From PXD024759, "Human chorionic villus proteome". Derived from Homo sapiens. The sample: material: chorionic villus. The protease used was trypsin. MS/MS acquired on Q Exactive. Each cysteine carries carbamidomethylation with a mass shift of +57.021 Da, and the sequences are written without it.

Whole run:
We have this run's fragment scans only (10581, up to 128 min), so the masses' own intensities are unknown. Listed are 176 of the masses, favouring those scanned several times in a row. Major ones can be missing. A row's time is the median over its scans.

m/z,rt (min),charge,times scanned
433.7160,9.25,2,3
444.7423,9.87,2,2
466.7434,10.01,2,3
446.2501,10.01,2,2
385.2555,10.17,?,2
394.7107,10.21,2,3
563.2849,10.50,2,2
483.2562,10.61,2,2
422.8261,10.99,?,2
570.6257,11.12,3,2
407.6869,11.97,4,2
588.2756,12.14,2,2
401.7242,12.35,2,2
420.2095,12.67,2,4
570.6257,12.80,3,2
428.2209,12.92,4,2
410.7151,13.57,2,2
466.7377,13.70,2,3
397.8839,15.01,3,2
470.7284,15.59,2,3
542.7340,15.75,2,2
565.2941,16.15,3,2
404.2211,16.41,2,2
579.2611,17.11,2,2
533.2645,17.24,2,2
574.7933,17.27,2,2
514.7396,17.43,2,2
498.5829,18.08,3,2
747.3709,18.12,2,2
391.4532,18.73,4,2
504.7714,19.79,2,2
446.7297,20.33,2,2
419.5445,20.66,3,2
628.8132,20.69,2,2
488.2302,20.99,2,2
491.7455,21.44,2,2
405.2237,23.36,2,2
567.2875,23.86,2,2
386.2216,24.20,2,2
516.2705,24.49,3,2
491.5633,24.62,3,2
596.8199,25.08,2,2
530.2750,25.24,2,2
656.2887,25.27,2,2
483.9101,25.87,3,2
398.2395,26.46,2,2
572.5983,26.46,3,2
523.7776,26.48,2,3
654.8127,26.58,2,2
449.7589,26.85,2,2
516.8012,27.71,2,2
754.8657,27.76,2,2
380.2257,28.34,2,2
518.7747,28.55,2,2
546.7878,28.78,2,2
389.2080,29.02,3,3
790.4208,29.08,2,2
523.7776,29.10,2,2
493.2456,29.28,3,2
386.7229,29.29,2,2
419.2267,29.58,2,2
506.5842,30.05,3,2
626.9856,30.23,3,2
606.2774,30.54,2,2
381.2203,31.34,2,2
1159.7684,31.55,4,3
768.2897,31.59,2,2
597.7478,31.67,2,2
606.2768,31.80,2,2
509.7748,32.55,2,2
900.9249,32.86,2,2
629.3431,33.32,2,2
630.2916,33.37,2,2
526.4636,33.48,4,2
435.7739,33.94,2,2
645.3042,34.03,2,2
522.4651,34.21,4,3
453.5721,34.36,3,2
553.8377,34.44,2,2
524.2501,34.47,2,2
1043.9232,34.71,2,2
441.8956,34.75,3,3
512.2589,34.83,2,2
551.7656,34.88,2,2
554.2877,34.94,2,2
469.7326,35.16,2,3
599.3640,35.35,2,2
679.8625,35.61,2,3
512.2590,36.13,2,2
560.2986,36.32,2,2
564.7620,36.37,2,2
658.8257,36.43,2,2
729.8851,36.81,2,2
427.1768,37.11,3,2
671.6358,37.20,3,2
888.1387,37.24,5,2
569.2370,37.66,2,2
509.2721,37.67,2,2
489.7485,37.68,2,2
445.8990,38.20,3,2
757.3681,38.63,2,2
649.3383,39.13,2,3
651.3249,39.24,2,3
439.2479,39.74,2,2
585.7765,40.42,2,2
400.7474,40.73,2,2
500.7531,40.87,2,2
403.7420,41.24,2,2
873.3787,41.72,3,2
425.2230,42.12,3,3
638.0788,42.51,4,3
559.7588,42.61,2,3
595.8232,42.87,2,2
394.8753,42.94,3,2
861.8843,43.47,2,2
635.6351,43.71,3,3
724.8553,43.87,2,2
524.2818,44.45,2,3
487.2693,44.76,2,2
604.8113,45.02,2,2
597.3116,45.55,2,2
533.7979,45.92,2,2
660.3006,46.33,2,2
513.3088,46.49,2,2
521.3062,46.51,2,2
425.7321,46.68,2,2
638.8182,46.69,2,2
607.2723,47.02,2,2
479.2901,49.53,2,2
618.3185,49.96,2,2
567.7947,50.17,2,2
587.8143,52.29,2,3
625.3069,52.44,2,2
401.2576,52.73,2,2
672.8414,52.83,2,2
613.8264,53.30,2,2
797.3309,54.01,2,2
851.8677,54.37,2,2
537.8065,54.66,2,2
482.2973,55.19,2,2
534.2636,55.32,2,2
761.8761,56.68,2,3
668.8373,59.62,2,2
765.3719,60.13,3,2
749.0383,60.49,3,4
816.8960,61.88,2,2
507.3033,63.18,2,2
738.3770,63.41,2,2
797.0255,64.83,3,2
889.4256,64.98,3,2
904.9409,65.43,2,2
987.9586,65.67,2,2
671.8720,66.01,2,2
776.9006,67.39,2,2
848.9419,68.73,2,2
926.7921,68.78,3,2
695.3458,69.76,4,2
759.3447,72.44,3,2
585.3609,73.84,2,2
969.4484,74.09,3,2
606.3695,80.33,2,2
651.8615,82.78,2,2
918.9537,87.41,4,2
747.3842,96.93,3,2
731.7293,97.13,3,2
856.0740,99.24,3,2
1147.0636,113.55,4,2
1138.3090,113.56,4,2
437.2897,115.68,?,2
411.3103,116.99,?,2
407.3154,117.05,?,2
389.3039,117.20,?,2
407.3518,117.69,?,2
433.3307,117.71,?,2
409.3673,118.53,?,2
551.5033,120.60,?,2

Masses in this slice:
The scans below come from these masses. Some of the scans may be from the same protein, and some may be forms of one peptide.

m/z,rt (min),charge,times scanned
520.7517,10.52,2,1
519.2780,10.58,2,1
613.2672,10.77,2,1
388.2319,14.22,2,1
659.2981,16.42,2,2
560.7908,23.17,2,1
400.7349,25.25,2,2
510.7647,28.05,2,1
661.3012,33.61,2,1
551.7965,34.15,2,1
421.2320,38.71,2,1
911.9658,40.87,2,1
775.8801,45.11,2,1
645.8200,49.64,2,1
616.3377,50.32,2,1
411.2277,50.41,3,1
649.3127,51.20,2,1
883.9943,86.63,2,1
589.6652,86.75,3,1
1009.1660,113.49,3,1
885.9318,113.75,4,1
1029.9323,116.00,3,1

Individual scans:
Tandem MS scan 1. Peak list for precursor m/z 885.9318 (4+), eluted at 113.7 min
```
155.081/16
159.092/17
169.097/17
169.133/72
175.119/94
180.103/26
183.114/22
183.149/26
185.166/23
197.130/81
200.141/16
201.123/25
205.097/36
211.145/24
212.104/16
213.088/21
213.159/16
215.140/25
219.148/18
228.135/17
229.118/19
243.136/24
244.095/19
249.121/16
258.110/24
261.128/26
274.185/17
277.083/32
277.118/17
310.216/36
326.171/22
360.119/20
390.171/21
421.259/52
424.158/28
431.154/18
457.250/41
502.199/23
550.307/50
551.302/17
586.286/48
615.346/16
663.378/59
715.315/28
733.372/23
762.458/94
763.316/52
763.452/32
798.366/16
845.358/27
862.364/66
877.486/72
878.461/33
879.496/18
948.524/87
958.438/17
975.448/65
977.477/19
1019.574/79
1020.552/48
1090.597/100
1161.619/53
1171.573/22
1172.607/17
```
Annotated peaks: {"int(PV-CO)": 169.133, "y1": 175.119, "int(LS-H2O)": 183.114, "int(IP-CO)": 183.149, "int(VI-CO)": 185.166, "int(PV)": 197.130, "int(LS)": 201.123, "int(IP)": 211.145, "int(PD)": 213.088, "int(VI)": 213.159, "int(LE-CO)": 215.140, "int(LE)": 243.136, "int(NE)": 244.095, "int(AAD)": 258.110, "int(LM(ox))": 261.128, "y2": 274.185, "int(EF)": 277.118, "int(VIP)": 310.216, "int(LM(ox)E)": 390.171, "y3": 421.259, "int(M(ox)EF)": 424.158, "int(SDNN)": 431.154, "int(PVLM(ox))": 457.250, "int(PDM(ox)AA)": 502.199, "y4": 550.307, "y5": 663.378, "y6": 762.458, "b7": 763.316, "b8-NH3": 845.358, "b8": 862.364, "y7": 877.486, "y8": 948.524, "b9-NH3": 958.438, "b9": 975.448, "y10": 1090.597, "y11": 1161.619, "b11": 1171.573}
Proposed sequence: FPDM(ox)AANVIPVLM(ox)EFLSDNNEAAAADVLEFVR
Match confidence: fairly high, 90%
Also possible: none
From: Coatomer subunit beta (COPB1, P53618)

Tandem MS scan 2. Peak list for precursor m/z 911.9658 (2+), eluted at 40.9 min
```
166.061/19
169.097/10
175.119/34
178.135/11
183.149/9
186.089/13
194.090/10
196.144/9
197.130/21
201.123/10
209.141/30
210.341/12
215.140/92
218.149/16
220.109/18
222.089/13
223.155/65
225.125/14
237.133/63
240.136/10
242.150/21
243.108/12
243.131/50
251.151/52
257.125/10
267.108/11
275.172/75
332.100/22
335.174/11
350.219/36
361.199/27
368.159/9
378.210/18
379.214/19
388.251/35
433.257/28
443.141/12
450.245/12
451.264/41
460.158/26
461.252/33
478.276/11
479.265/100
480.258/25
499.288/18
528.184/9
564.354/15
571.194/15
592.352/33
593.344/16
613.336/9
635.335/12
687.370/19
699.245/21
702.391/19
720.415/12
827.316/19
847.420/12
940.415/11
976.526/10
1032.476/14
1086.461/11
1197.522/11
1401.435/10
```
Annotated peaks: {"int(GQ)": 186.089, "y2-NH3": 201.123, "int(VH-CO)": 209.141, "a2": 215.140, "y2": 218.149, "int(HI-CO)": 223.155, "b2-H2O": 225.125, "int(VH)": 237.133, "int(IQ)": 242.150, "int(NQ)": 243.108, "b2": 243.131, "int(HI)": 251.151, "int(QAG)": 257.125, "y3": 275.172, "int(IVH)": 350.219, "y4": 388.251, "int(HIQA)": 450.245, "b4-H2O": 461.252, "int(VHIQ)": 478.276, "b4": 479.265, "b9-NH3++": 480.258, "y5-NH3": 499.288, "a5": 564.354, "b5": 592.352, "y6-NH3": 613.336, "y7": 687.370, "b6-H2O": 702.391, "b6": 720.415, "y8": 847.420, "b9": 976.526, "y10": 1032.476}
Proposed sequence: EIVHIQAGQCGNQIGAK
Match confidence: low, 50%
Also possible: EIVHLQAGQCGNQIGAK - low, 50%
From: Tubulin beta chain (TUBB, P07437) (or a close relative)

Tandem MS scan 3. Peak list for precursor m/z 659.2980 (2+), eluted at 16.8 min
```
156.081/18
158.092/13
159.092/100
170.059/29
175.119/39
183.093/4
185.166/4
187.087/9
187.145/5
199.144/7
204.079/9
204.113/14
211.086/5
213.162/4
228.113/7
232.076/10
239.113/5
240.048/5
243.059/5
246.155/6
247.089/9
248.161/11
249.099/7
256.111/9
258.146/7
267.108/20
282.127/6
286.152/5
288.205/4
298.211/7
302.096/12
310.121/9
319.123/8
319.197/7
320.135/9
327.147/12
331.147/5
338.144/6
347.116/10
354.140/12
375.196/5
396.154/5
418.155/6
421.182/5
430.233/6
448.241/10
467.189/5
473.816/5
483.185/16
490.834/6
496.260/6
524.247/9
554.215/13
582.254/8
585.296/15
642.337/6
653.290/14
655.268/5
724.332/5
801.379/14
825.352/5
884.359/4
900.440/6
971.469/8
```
Annotated peaks: {"imm W": 159.092, "y2": 248.161, "int(AVS)": 258.146, "a2": 319.123, "y3": 319.197, "int(HEA-H2O)": 320.135, "int(HEA)": 338.144, "b2": 347.116, "int(SEH)": 354.140, "int(EHE)": 396.154, "b3": 418.155, "y4-H2O": 430.233, "y4": 448.241, "int(EHEA)": 467.189, "int(SEHE)": 483.185, "y5": 585.296, "y7": 801.379, "y8": 900.440, "y9": 971.469}
Proposed sequence: WCAVSEHEATK
Match confidence: high, 99%
Also possible: none
From: Serotransferrin (TF, P02787)

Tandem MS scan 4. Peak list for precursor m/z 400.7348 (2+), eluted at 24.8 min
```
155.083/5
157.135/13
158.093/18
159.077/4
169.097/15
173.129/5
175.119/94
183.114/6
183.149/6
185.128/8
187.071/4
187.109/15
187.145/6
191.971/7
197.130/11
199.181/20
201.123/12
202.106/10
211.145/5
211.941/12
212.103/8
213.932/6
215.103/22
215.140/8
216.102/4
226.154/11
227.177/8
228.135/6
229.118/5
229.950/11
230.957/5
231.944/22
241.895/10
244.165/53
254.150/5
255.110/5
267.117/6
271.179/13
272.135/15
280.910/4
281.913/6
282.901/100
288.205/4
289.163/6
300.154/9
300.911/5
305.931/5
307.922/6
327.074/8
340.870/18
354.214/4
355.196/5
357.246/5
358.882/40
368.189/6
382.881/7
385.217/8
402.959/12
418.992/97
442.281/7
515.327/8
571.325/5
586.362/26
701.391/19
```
Annotated peaks: {"y1-NH3": 158.093, "y1": 175.119, "a2": 187.109, "b2": 215.103, "y2-NH3": 272.135, "y2": 289.163, "int(DAI)": 300.154, "y3-NH3": 385.217, "y4": 515.327, "y5": 586.362, "y6": 701.391}
Proposed sequence: VDAILNR
Match confidence: high, 98%
Also possible: none
From: Collagen alpha-3(VI) chain (COL6A3, P12111)

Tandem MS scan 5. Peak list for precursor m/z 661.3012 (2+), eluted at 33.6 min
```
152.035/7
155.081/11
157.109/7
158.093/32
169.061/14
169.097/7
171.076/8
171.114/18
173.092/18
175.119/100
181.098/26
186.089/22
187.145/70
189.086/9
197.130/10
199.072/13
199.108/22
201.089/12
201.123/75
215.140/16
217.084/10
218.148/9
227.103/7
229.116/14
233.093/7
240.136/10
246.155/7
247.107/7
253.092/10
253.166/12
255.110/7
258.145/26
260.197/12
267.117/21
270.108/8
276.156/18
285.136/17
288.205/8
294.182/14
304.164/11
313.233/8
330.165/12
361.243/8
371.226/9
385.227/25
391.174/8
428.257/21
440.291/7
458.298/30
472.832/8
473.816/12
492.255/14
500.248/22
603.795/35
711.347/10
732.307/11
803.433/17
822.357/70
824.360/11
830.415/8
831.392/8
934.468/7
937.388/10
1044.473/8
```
Annotated peaks: {"y1-H2O": 157.109, "y1-NH3": 158.093, "y1": 175.119, "a2": 201.123, "b2": 229.116, "y2": 304.164, "b3": 385.227, "b4": 500.248, "y9++": 603.795, "b6": 711.347, "y6": 822.357, "y7": 937.388}
Proposed sequence: DIRDPNFCER
Match confidence: high, 99%
Also possible: none
From: Laminin subunit beta-1 (LAMB1, P07942)

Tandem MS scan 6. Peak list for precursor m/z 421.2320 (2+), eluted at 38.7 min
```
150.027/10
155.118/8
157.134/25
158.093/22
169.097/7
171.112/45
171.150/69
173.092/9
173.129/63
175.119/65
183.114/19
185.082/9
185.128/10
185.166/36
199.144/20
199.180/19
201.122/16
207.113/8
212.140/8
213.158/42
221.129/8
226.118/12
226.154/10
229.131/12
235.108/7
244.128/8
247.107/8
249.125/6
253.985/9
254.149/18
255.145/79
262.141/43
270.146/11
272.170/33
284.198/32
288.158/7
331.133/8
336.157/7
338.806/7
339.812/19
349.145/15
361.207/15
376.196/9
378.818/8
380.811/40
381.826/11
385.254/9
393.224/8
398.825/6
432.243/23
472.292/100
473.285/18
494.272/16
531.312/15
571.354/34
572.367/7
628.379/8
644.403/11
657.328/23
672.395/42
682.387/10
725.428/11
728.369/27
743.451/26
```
Annotated peaks: {"a2": 157.134, "y1-NH3": 158.093, "y1": 175.119, "b2": 185.128, "y2-NH3": 229.131, "y3-NH3": 376.196, "y3": 393.224, "y4": 494.272, "y5": 657.328, "y6": 728.369}
Proposed sequence: IAYTFAR
Match confidence: high, 98%
Also possible: none
From: Lon protease homolog, mitochondrial (LONP1, P36776)

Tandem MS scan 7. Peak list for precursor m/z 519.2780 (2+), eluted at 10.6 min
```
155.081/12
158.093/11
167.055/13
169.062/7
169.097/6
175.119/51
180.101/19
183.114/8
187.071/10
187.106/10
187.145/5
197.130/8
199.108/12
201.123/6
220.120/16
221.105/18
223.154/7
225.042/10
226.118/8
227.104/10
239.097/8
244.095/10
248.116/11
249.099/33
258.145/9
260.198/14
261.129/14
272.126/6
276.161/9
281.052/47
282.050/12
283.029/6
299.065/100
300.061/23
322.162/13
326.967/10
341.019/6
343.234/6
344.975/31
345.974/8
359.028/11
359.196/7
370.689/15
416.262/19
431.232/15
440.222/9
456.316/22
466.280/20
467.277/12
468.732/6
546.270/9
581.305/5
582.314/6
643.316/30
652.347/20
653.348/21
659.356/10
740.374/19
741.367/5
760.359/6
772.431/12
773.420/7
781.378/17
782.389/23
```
Annotated peaks: {"y1-NH3": 158.093, "y1": 175.119, "b2-H2O": 248.116, "b2-NH3": 249.099, "y4": 416.262, "y6": 659.356, "y7": 772.431}
Proposed sequence: QHIQDGALR
Match confidence: high, 98%
Also possible: none
From: Mannosyl-oligosaccharide glucosidase (MOGS, Q13724)

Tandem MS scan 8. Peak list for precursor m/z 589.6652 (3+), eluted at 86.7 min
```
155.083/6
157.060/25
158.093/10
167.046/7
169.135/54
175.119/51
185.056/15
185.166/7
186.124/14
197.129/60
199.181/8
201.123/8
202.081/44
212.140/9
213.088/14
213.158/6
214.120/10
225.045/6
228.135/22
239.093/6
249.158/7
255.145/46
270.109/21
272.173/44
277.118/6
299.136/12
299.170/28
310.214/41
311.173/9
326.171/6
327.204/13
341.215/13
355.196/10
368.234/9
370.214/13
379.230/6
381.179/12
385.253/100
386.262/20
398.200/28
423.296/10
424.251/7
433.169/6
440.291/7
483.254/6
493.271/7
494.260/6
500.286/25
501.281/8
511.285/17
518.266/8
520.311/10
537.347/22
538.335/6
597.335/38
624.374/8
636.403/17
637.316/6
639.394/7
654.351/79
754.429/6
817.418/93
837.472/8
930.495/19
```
Annotated peaks: {"y1-NH3": 158.093, "int(PV-CO)": 169.135, "y1": 175.119, "b2-NH3": 185.056, "int(VI-CO)": 185.166, "int(PV)": 197.129, "b2": 202.081, "int(VI)": 213.158, "int(LN)": 228.135, "y2-NH3": 255.145, "int(GPD)": 270.109, "y2": 272.173, "b3": 299.136, "y5++": 299.170, "int(PVI)": 310.214, "int(NPV)": 311.173, "int(PDL)": 326.171, "int(LNV)": 327.204, "int(ILN)": 341.215, "y3-NH3": 368.234, "b4-NH3": 381.179, "y3": 385.253, "b4": 398.200, "int(PVIL)": 423.296, "int(NPVI)": 424.251, "int(YGPD)": 433.169, "y4-NH3": 483.254, "b5-H2O": 493.271, "b5-NH3": 494.260, "y4": 500.286, "b5": 511.285, "y5": 597.335, "b6": 624.374, "int(PVILNV)": 636.403, "y6": 654.351, "y7": 817.418, "b8": 837.472, "y8": 930.495}
Proposed sequence: SNPVILNVLYGPDLPR
Match confidence: high, 99%
Also possible: none
From: Pregnancy-specific beta-1-glycoprotein 9 (PSG9, Q00887)

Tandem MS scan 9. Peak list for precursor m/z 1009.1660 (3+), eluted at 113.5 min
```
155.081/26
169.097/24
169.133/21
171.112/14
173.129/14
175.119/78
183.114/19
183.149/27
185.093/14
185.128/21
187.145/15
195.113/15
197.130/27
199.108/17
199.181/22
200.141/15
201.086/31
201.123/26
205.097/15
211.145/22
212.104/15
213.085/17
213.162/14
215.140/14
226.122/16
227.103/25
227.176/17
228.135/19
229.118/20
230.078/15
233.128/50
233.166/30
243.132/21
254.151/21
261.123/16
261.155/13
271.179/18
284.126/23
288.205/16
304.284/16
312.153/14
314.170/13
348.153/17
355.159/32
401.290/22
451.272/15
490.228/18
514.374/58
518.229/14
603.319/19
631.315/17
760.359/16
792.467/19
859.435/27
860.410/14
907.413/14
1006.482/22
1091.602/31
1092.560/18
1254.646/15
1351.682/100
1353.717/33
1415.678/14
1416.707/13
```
Annotated peaks: {"a2": 169.133, "y1": 175.119, "b2": 197.130, "y2-NH3": 271.179, "int(PEG)": 284.126, "y2": 288.205, "y3": 401.290, "y4": 514.374, "int(PEGAY)": 518.229, "int(PEGAYL)": 631.315, "y6": 792.467, "y10-CH4SO": 1254.646}
Proposed sequence: VPEGAYLEFFIDNIPYSM(ox)EYDILIR selected as M+2
Match confidence: medium, 80%
Also possible: VPEGAYLEFFIDNIP(ox)YSMEYDILIR selected as M+2 - very low, 5%
From: Laminin subunit beta-1 (LAMB1, P07942)

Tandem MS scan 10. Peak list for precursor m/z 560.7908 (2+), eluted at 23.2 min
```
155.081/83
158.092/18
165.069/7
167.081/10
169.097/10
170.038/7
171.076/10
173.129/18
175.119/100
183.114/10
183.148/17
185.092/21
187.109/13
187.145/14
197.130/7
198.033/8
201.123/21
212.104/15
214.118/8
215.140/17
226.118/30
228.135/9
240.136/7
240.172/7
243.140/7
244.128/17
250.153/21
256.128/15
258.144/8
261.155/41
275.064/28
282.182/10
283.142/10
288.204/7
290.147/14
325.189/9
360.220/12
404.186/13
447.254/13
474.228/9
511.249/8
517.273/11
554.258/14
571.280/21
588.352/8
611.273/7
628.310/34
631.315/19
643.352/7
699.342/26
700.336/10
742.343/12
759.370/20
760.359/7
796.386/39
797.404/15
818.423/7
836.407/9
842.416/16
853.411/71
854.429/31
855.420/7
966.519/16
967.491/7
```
Annotated peaks: {"b2": 155.081, "y1-NH3": 158.092, "int(PA)": 169.097, "int(P(ox)G)": 171.076, "y1": 175.119, "int(GPA)": 226.118, "a3": 240.172, "b3-H2O": 250.153, "b4": 325.189, "y4": 474.228, "y5-NH3": 554.258, "y5": 571.280, "y6-NH3": 611.273, "y6": 628.310, "y7": 699.342, "y8": 796.386, "y9": 853.411, "y10": 966.519}
Proposed sequence: GPIGPAGPP(ox)GER
Match confidence: medium, 70%
Also possible: something unlisted - very low, 30%
From: Collectin-12 (COLEC12, Q5KU26), if the peptide is right

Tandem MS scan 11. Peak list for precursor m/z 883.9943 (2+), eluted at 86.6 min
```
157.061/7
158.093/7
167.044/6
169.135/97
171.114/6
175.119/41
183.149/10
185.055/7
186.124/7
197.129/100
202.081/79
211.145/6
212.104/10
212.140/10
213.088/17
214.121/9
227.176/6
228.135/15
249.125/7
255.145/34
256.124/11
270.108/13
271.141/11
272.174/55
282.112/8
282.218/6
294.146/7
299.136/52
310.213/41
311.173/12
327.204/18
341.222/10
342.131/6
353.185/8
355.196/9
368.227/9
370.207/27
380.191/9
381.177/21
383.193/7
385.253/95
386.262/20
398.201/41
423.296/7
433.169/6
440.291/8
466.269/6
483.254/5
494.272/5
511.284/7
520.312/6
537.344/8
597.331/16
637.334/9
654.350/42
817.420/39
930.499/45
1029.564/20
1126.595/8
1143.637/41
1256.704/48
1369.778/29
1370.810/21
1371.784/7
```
The same neutral mass as scan 8, in a different charge state and at about the same time. Shared peaks include scan 8's b5, y1, y2, y3, y5, y6, y7 and y8.
Annotated peaks: {"y1-NH3": 158.093, "y1": 175.119, "int(LP-CO)": 183.149, "b2-NH3": 185.055, "int(PV)": 197.129, "b2": 202.081, "int(LP)": 211.145, "int(NP)": 212.104, "int(PD)": 213.088, "int(IL)": 227.176, "int(LN)": 228.135, "y2-NH3": 255.145, "int(GPD)": 270.108, "a3": 271.141, "y2": 272.174, "b3-NH3": 282.112, "b3": 299.136, "int(PVI)": 310.213, "int(NPV)": 311.173, "int(LNV)": 327.204, "y3-NH3": 368.227, "a4": 370.207, "b4-H2O": 380.191, "b4-NH3": 381.177, "int(GPDL)": 383.193, "y3": 385.253, "b4": 398.201, "int(PVIL)": 423.296, "int(YGPD)": 433.169, "y4-NH3": 483.254, "b5": 511.284, "y5": 597.331, "y6-NH3": 637.334, "y6": 654.350, "y7": 817.420, "y8": 930.499, "y9": 1029.564, "y10-NH3": 1126.595, "y11": 1256.704, "y12": 1369.778}
Proposed sequence: SNPVILNVLYGPDLPR
Match confidence: high, 99%
Also possible: none
From: Pregnancy-specific beta-1-glycoprotein 9 (PSG9, Q00887)

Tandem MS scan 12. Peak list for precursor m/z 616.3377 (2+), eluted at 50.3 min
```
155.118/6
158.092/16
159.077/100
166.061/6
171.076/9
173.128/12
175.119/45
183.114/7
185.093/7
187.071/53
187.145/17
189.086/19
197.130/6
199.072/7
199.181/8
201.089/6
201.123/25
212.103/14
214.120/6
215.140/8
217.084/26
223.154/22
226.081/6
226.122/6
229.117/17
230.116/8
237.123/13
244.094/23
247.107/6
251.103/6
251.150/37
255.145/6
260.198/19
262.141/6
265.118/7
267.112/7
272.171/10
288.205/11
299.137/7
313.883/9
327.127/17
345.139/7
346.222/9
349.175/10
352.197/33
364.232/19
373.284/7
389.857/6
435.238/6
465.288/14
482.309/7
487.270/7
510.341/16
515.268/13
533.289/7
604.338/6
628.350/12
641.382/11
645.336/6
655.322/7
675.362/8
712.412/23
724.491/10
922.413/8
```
Annotated peaks: {"a2": 159.077, "b2": 187.071, "int(AGT-H2O)": 212.103, "b3-H2O": 226.081, "int(AGT)": 230.116, "b3": 244.094, "y2": 260.198, "b4-H2O": 327.127, "b4": 345.139, "int(TLH)": 352.197, "int(LHI)": 364.232, "y3": 373.284, "y4": 510.341}
Proposed sequence: DAGTYTLHIIK
Match confidence: high, 99%
Also possible: none
From: Pregnancy-specific beta-1-glycoprotein 9 (PSG9, Q00887)

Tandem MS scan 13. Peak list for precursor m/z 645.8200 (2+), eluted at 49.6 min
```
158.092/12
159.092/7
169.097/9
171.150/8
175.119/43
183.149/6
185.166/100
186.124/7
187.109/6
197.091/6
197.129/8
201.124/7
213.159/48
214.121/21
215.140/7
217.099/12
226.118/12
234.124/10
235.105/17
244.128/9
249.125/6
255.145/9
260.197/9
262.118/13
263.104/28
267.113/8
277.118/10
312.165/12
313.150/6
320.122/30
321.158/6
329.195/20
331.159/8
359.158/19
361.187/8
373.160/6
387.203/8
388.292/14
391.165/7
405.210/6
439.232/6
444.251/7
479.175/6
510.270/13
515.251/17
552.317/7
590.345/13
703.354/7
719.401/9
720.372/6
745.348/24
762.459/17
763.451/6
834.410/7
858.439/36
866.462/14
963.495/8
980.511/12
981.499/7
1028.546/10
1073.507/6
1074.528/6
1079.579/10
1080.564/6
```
Annotated peaks: {"y1-NH3": 158.092, "y1": 175.119, "a2": 235.105, "y2-NH3": 255.145, "b2": 263.104, "y3-NH3": 312.165, "b3": 320.122, "y3": 329.195, "y5": 515.251, "y7": 745.348, "y8": 858.439, "y10": 1028.546}
Proposed sequence: FDGILTEGEGPR
Match confidence: high, 99%
Also possible: none
From: ERO1-like protein alpha (ERO1A, Q96HE7)

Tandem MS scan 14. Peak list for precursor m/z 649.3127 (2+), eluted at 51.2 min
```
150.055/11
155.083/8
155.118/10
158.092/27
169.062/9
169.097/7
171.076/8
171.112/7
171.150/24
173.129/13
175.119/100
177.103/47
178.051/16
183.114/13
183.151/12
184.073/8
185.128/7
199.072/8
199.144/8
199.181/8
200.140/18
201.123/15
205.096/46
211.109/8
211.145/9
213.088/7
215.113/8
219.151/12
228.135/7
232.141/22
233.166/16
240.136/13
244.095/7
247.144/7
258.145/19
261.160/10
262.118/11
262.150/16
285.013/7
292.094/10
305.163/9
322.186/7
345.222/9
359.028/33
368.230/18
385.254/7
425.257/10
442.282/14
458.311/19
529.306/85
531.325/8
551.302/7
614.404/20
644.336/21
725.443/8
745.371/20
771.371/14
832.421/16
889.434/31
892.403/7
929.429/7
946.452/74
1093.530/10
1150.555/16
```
Annotated peaks: {"int(GP)": 155.083, "y1-NH3": 158.092, "y1": 175.119, "a2": 177.103, "b2": 205.096, "int(PI)": 211.145, "int(GFG)": 262.118, "y3-NH3": 368.230, "y3": 385.254, "y4-NH3": 425.257, "y4": 442.282, "y5": 529.306, "y6": 644.336, "y7": 745.371, "y8": 832.421, "y9": 889.434, "y10-NH3": 929.429, "y10": 946.452, "y11": 1093.530, "y12": 1150.555}
Proposed sequence: FGFGGSTDSGPIR
Match confidence: high, 99%
Also possible: none
From: Disintegrin and metalloproteinase domain-containing protein 12 (ADAM12, O43184)

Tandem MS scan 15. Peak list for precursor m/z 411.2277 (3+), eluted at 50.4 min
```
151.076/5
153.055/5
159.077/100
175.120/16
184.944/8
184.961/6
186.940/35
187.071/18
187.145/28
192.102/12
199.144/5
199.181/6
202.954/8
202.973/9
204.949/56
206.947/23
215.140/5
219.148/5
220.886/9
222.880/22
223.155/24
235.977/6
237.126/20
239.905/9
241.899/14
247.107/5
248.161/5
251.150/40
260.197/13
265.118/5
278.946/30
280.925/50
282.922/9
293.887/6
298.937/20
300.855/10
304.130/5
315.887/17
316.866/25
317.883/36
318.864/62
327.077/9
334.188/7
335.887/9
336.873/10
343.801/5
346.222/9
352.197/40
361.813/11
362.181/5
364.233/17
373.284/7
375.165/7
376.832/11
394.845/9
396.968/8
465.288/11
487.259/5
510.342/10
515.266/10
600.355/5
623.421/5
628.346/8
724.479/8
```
The same neutral mass as scan 12, at another charge and at about the same time. Shared peaks include that scan's b2, y2, y3 and y4.
Annotated peaks: {"a2": 159.077, "b2": 187.071, "y3++": 187.145, "y2": 260.197, "y3": 373.284, "y4": 510.342, "y5": 623.421, "y6": 724.479}
Proposed sequence: DAGTYTLHIIK
Match confidence: high, 99%
Also possible: none
From: Pregnancy-specific beta-1-glycoprotein 9 (PSG9, Q00887)

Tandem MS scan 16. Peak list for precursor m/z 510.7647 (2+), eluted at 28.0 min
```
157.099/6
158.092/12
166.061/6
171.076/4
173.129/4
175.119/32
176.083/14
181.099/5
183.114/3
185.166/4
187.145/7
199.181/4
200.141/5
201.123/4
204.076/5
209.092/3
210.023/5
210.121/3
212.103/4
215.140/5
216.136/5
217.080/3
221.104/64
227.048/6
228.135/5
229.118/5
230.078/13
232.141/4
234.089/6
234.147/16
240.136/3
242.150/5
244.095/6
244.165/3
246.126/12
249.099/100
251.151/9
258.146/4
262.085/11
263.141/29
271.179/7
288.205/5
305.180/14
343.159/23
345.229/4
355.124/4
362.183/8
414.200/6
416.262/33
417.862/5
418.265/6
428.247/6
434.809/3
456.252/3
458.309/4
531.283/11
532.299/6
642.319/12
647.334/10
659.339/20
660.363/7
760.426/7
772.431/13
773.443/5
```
Against scan 7, this peptide measures about 17.03 Da lighter. The peaks in common include that scan's y1, y4 and y7.
Annotated peaks: {"y1-NH3": 158.092, "y1": 175.119, "a2": 221.104, "int(IQ)": 242.150, "int(QD)": 244.095, "b2": 249.099, "int(HI)": 251.151, "y2-NH3": 271.179, "y2": 288.205, "b3": 362.183, "int(IQDG)": 414.200, "y4": 416.262, "y5": 531.283, "y6-NH3": 642.319, "y6": 659.339, "y7": 772.431}
Proposed sequence: (pyro)-QHIQDGALR
Match confidence: high, 99%
Also possible: none
From: Mannosyl-oligosaccharide glucosidase (MOGS, Q13724)

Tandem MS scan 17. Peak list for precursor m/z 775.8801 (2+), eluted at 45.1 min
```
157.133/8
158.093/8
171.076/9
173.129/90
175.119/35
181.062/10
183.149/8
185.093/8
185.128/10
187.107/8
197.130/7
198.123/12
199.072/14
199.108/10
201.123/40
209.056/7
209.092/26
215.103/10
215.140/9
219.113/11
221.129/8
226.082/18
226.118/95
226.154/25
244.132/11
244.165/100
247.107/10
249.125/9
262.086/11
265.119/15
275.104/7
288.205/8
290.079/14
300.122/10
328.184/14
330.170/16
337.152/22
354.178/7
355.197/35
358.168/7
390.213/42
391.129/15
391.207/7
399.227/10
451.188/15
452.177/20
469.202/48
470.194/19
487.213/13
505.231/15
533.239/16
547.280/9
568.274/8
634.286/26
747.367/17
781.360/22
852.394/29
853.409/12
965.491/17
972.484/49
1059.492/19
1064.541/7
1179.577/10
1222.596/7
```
Annotated peaks: {"b2-H2O": 226.082, "y2-H2O": 226.154, "y2": 244.165, "int(DVL)": 328.184, "b3-H2O": 354.178, "y3-H2O": 355.197, "int(TCE)": 391.129, "int(DVLA)": 399.227, "b4-H2O": 469.202, "b4-NH3": 470.194, "b4": 487.213, "y4": 533.239, "b5-H2O": 568.274, "y5": 634.286, "y6": 781.360, "y7": 852.394, "y8": 965.491, "y9": 1064.541, "y10": 1179.577}
Proposed sequence: ENKDVLAFTCEPK
Match confidence: high, 99%
Also possible: none
From: Pregnancy-specific beta-1-glycoprotein 9 (PSG9, Q00887) (or a close relative)

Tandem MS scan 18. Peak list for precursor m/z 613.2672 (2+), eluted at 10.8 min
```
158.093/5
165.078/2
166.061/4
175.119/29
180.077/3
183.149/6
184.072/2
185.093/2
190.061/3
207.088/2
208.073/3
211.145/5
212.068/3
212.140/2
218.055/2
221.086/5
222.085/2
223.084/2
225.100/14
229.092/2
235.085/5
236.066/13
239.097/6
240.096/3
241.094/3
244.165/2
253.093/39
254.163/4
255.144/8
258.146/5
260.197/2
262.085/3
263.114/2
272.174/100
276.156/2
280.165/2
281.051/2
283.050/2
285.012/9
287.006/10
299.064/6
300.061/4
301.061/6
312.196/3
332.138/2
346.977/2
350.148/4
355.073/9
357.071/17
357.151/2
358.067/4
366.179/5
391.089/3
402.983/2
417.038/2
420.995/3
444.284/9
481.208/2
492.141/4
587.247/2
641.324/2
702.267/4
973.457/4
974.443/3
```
Annotated peaks: {"y1-NH3": 158.093, "y1": 175.119, "int(PL-CO)": 183.149, "int(PL)": 211.145, "a2": 225.100, "b2-H2O": 235.085, "b2": 253.093, "y2-H2O": 254.163, "y2-NH3": 255.144, "int(TC)": 262.085, "y2": 272.174, "int(PLT)": 312.196, "b3-H2O": 332.138, "b3": 350.148, "int(TCDD)": 492.141, "y8": 973.457}
Proposed sequence: DHPLTCDDPR
Match confidence: fairly high, 90%
Also possible: none
From: Choriogonadotropin subunit beta variant 2 (CGB2, Q6NT52) (or a close relative)

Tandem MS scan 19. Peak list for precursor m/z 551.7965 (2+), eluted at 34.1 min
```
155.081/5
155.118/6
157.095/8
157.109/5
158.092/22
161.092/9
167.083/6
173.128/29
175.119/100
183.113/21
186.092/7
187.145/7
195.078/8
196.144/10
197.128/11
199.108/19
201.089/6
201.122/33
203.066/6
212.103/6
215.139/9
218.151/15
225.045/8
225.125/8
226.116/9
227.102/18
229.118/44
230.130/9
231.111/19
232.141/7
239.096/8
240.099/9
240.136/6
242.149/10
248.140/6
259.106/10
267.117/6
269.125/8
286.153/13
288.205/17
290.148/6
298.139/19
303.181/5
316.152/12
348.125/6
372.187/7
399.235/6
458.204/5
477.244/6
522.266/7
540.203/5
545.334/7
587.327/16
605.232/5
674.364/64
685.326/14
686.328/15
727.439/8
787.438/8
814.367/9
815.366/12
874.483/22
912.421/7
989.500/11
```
Annotated peaks: {"y1-H2O": 157.109, "y1-NH3": 158.092, "y1": 175.119, "a2": 201.122, "int(DS)": 203.066, "b2": 229.118, "int(LQ)": 242.149, "int(SGN)": 259.106, "y2-NH3": 286.153, "b3-H2O": 298.139, "y2": 303.181, "b3": 316.152, "int(ISGN)": 372.187, "y3-NH3": 399.235, "y5": 587.327, "y6": 674.364, "y7": 787.438, "y8": 874.483, "y9": 989.500}
Proposed sequence: LDSISGNLQR
Match confidence: high, 99%
Also possible: none
From: EMILIN-2 (EMILIN2, Q9BXX0)

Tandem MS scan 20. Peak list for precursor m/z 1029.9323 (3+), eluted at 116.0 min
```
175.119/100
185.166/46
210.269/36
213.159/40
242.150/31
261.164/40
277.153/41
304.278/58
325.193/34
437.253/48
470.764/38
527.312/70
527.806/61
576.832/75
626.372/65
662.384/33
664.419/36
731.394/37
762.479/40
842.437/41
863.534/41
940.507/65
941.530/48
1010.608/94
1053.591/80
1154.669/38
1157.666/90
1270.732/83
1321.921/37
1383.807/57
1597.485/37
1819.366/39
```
Annotated peaks: {"y1": 175.119, "a2": 185.166, "b2": 213.159, "int(LQ)": 242.150, "int(YI)": 277.153, "y3": 437.253, "y6": 762.479, "y7": 863.534, "b8": 940.507, "y8": 1010.608, "b9": 1053.591, "y9": 1157.666, "y10": 1270.732, "y11": 1383.807}
Proposed sequence: VLM(ox)LQEPLLVVAAFYILFFTVIIYVR selected as M+1
Match confidence: medium, 65%
Also possible: VLMLQEP(ox)LLVVAAFYILFFTVIIYVR selected as M+1 - very low, 25%
From: Dolichyl-diphosphooligosaccharide--protein glycosyltransferase subunit 1 (RPN1, P04843)

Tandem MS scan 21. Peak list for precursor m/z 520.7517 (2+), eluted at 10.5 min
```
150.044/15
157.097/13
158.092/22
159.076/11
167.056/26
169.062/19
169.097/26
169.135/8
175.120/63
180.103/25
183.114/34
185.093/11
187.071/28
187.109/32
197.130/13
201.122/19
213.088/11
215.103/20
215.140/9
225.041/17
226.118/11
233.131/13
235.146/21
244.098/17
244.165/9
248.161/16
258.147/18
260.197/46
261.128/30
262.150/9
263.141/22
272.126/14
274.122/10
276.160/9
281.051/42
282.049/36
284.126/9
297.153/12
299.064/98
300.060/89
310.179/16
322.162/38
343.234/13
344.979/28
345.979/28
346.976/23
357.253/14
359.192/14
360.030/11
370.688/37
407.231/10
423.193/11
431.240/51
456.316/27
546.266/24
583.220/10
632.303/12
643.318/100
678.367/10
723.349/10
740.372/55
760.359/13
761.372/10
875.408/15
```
Annotated peaks: {"b2-H2O": 185.093, "y2": 248.161, "y3-H2O": 343.234, "y6": 678.367}
Proposed sequence: TTCTDTLTK
Match confidence: fairly high, 90%
Also possible: none
From: Collectin-12 (COLEC12, Q5KU26)

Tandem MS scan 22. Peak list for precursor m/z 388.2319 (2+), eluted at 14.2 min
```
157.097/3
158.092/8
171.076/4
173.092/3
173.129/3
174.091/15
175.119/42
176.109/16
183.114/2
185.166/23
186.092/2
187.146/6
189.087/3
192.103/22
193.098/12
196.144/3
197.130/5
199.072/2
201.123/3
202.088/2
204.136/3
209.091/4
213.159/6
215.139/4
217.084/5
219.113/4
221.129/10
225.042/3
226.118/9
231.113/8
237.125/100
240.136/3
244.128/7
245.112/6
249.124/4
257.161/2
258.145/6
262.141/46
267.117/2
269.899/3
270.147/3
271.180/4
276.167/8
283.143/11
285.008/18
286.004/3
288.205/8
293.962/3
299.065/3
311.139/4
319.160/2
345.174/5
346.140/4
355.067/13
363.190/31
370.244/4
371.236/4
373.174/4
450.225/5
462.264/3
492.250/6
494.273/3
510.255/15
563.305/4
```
Annotated peaks: none
Proposed sequence: no confident match

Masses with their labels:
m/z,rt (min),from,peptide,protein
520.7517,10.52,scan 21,TTCTDTLTK,COLEC12
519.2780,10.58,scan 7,QHIQDGALR,MOGS
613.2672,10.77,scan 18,DHPLTCDDPR,CGB2 (or a close relative)
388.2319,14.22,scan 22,unassigned,-
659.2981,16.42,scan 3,WCAVSEHEATK,TF
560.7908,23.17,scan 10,GPIGPAGPP(ox)GER (uncertain),"COLEC12, if the peptide is right"
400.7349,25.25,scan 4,VDAILNR,COL6A3
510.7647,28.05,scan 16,(pyro)-QHIQDGALR,MOGS
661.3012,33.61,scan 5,DIRDPNFCER,LAMB1
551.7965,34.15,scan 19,LDSISGNLQR,EMILIN2
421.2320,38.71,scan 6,IAYTFAR,LONP1
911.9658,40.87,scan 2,EIVHIQAGQCGNQIGAK (I or L uncertain),TUBB (or a close relative)
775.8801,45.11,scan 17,ENKDVLAFTCEPK,PSG9 (or a close relative)
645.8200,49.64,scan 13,FDGILTEGEGPR,ERO1A
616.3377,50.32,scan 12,DAGTYTLHIIK,PSG9
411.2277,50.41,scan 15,DAGTYTLHIIK,PSG9
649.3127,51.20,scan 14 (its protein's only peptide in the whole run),FGFGGSTDSGPIR,ADAM12 (rests on one peptide)
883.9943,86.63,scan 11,SNPVILNVLYGPDLPR,PSG9
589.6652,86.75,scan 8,SNPVILNVLYGPDLPR,PSG9
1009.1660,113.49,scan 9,VPEGAYLEFFIDNIPYSM(ox)EYDILIR selected as M+2 (site uncertain),LAMB1
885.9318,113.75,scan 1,FPDM(ox)AANVIPVLM(ox)EFLSDNNEAAAADVLEFVR,COPB1
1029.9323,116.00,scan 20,VLM(ox)LQEPLLVVAAFYILFFTVIIYVR selected as M+1 (site uncertain),RPN1

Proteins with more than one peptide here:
- Scans 5 and 9: 2 peptides of Laminin subunit beta-1 (LAMB1, P07942). These scans cover residues 388-397 and 591-615 of its 1786 residues.
- Scans 8, 11, 12, 15 and 17: 3 peptides of Pregnancy-specific beta-1-glycoprotein 9 (PSG9, Q00887). These scans cover residues 116-126, 253-265 and 321-336 of its 426 residues. 1 of the peptides could also come from a close relative.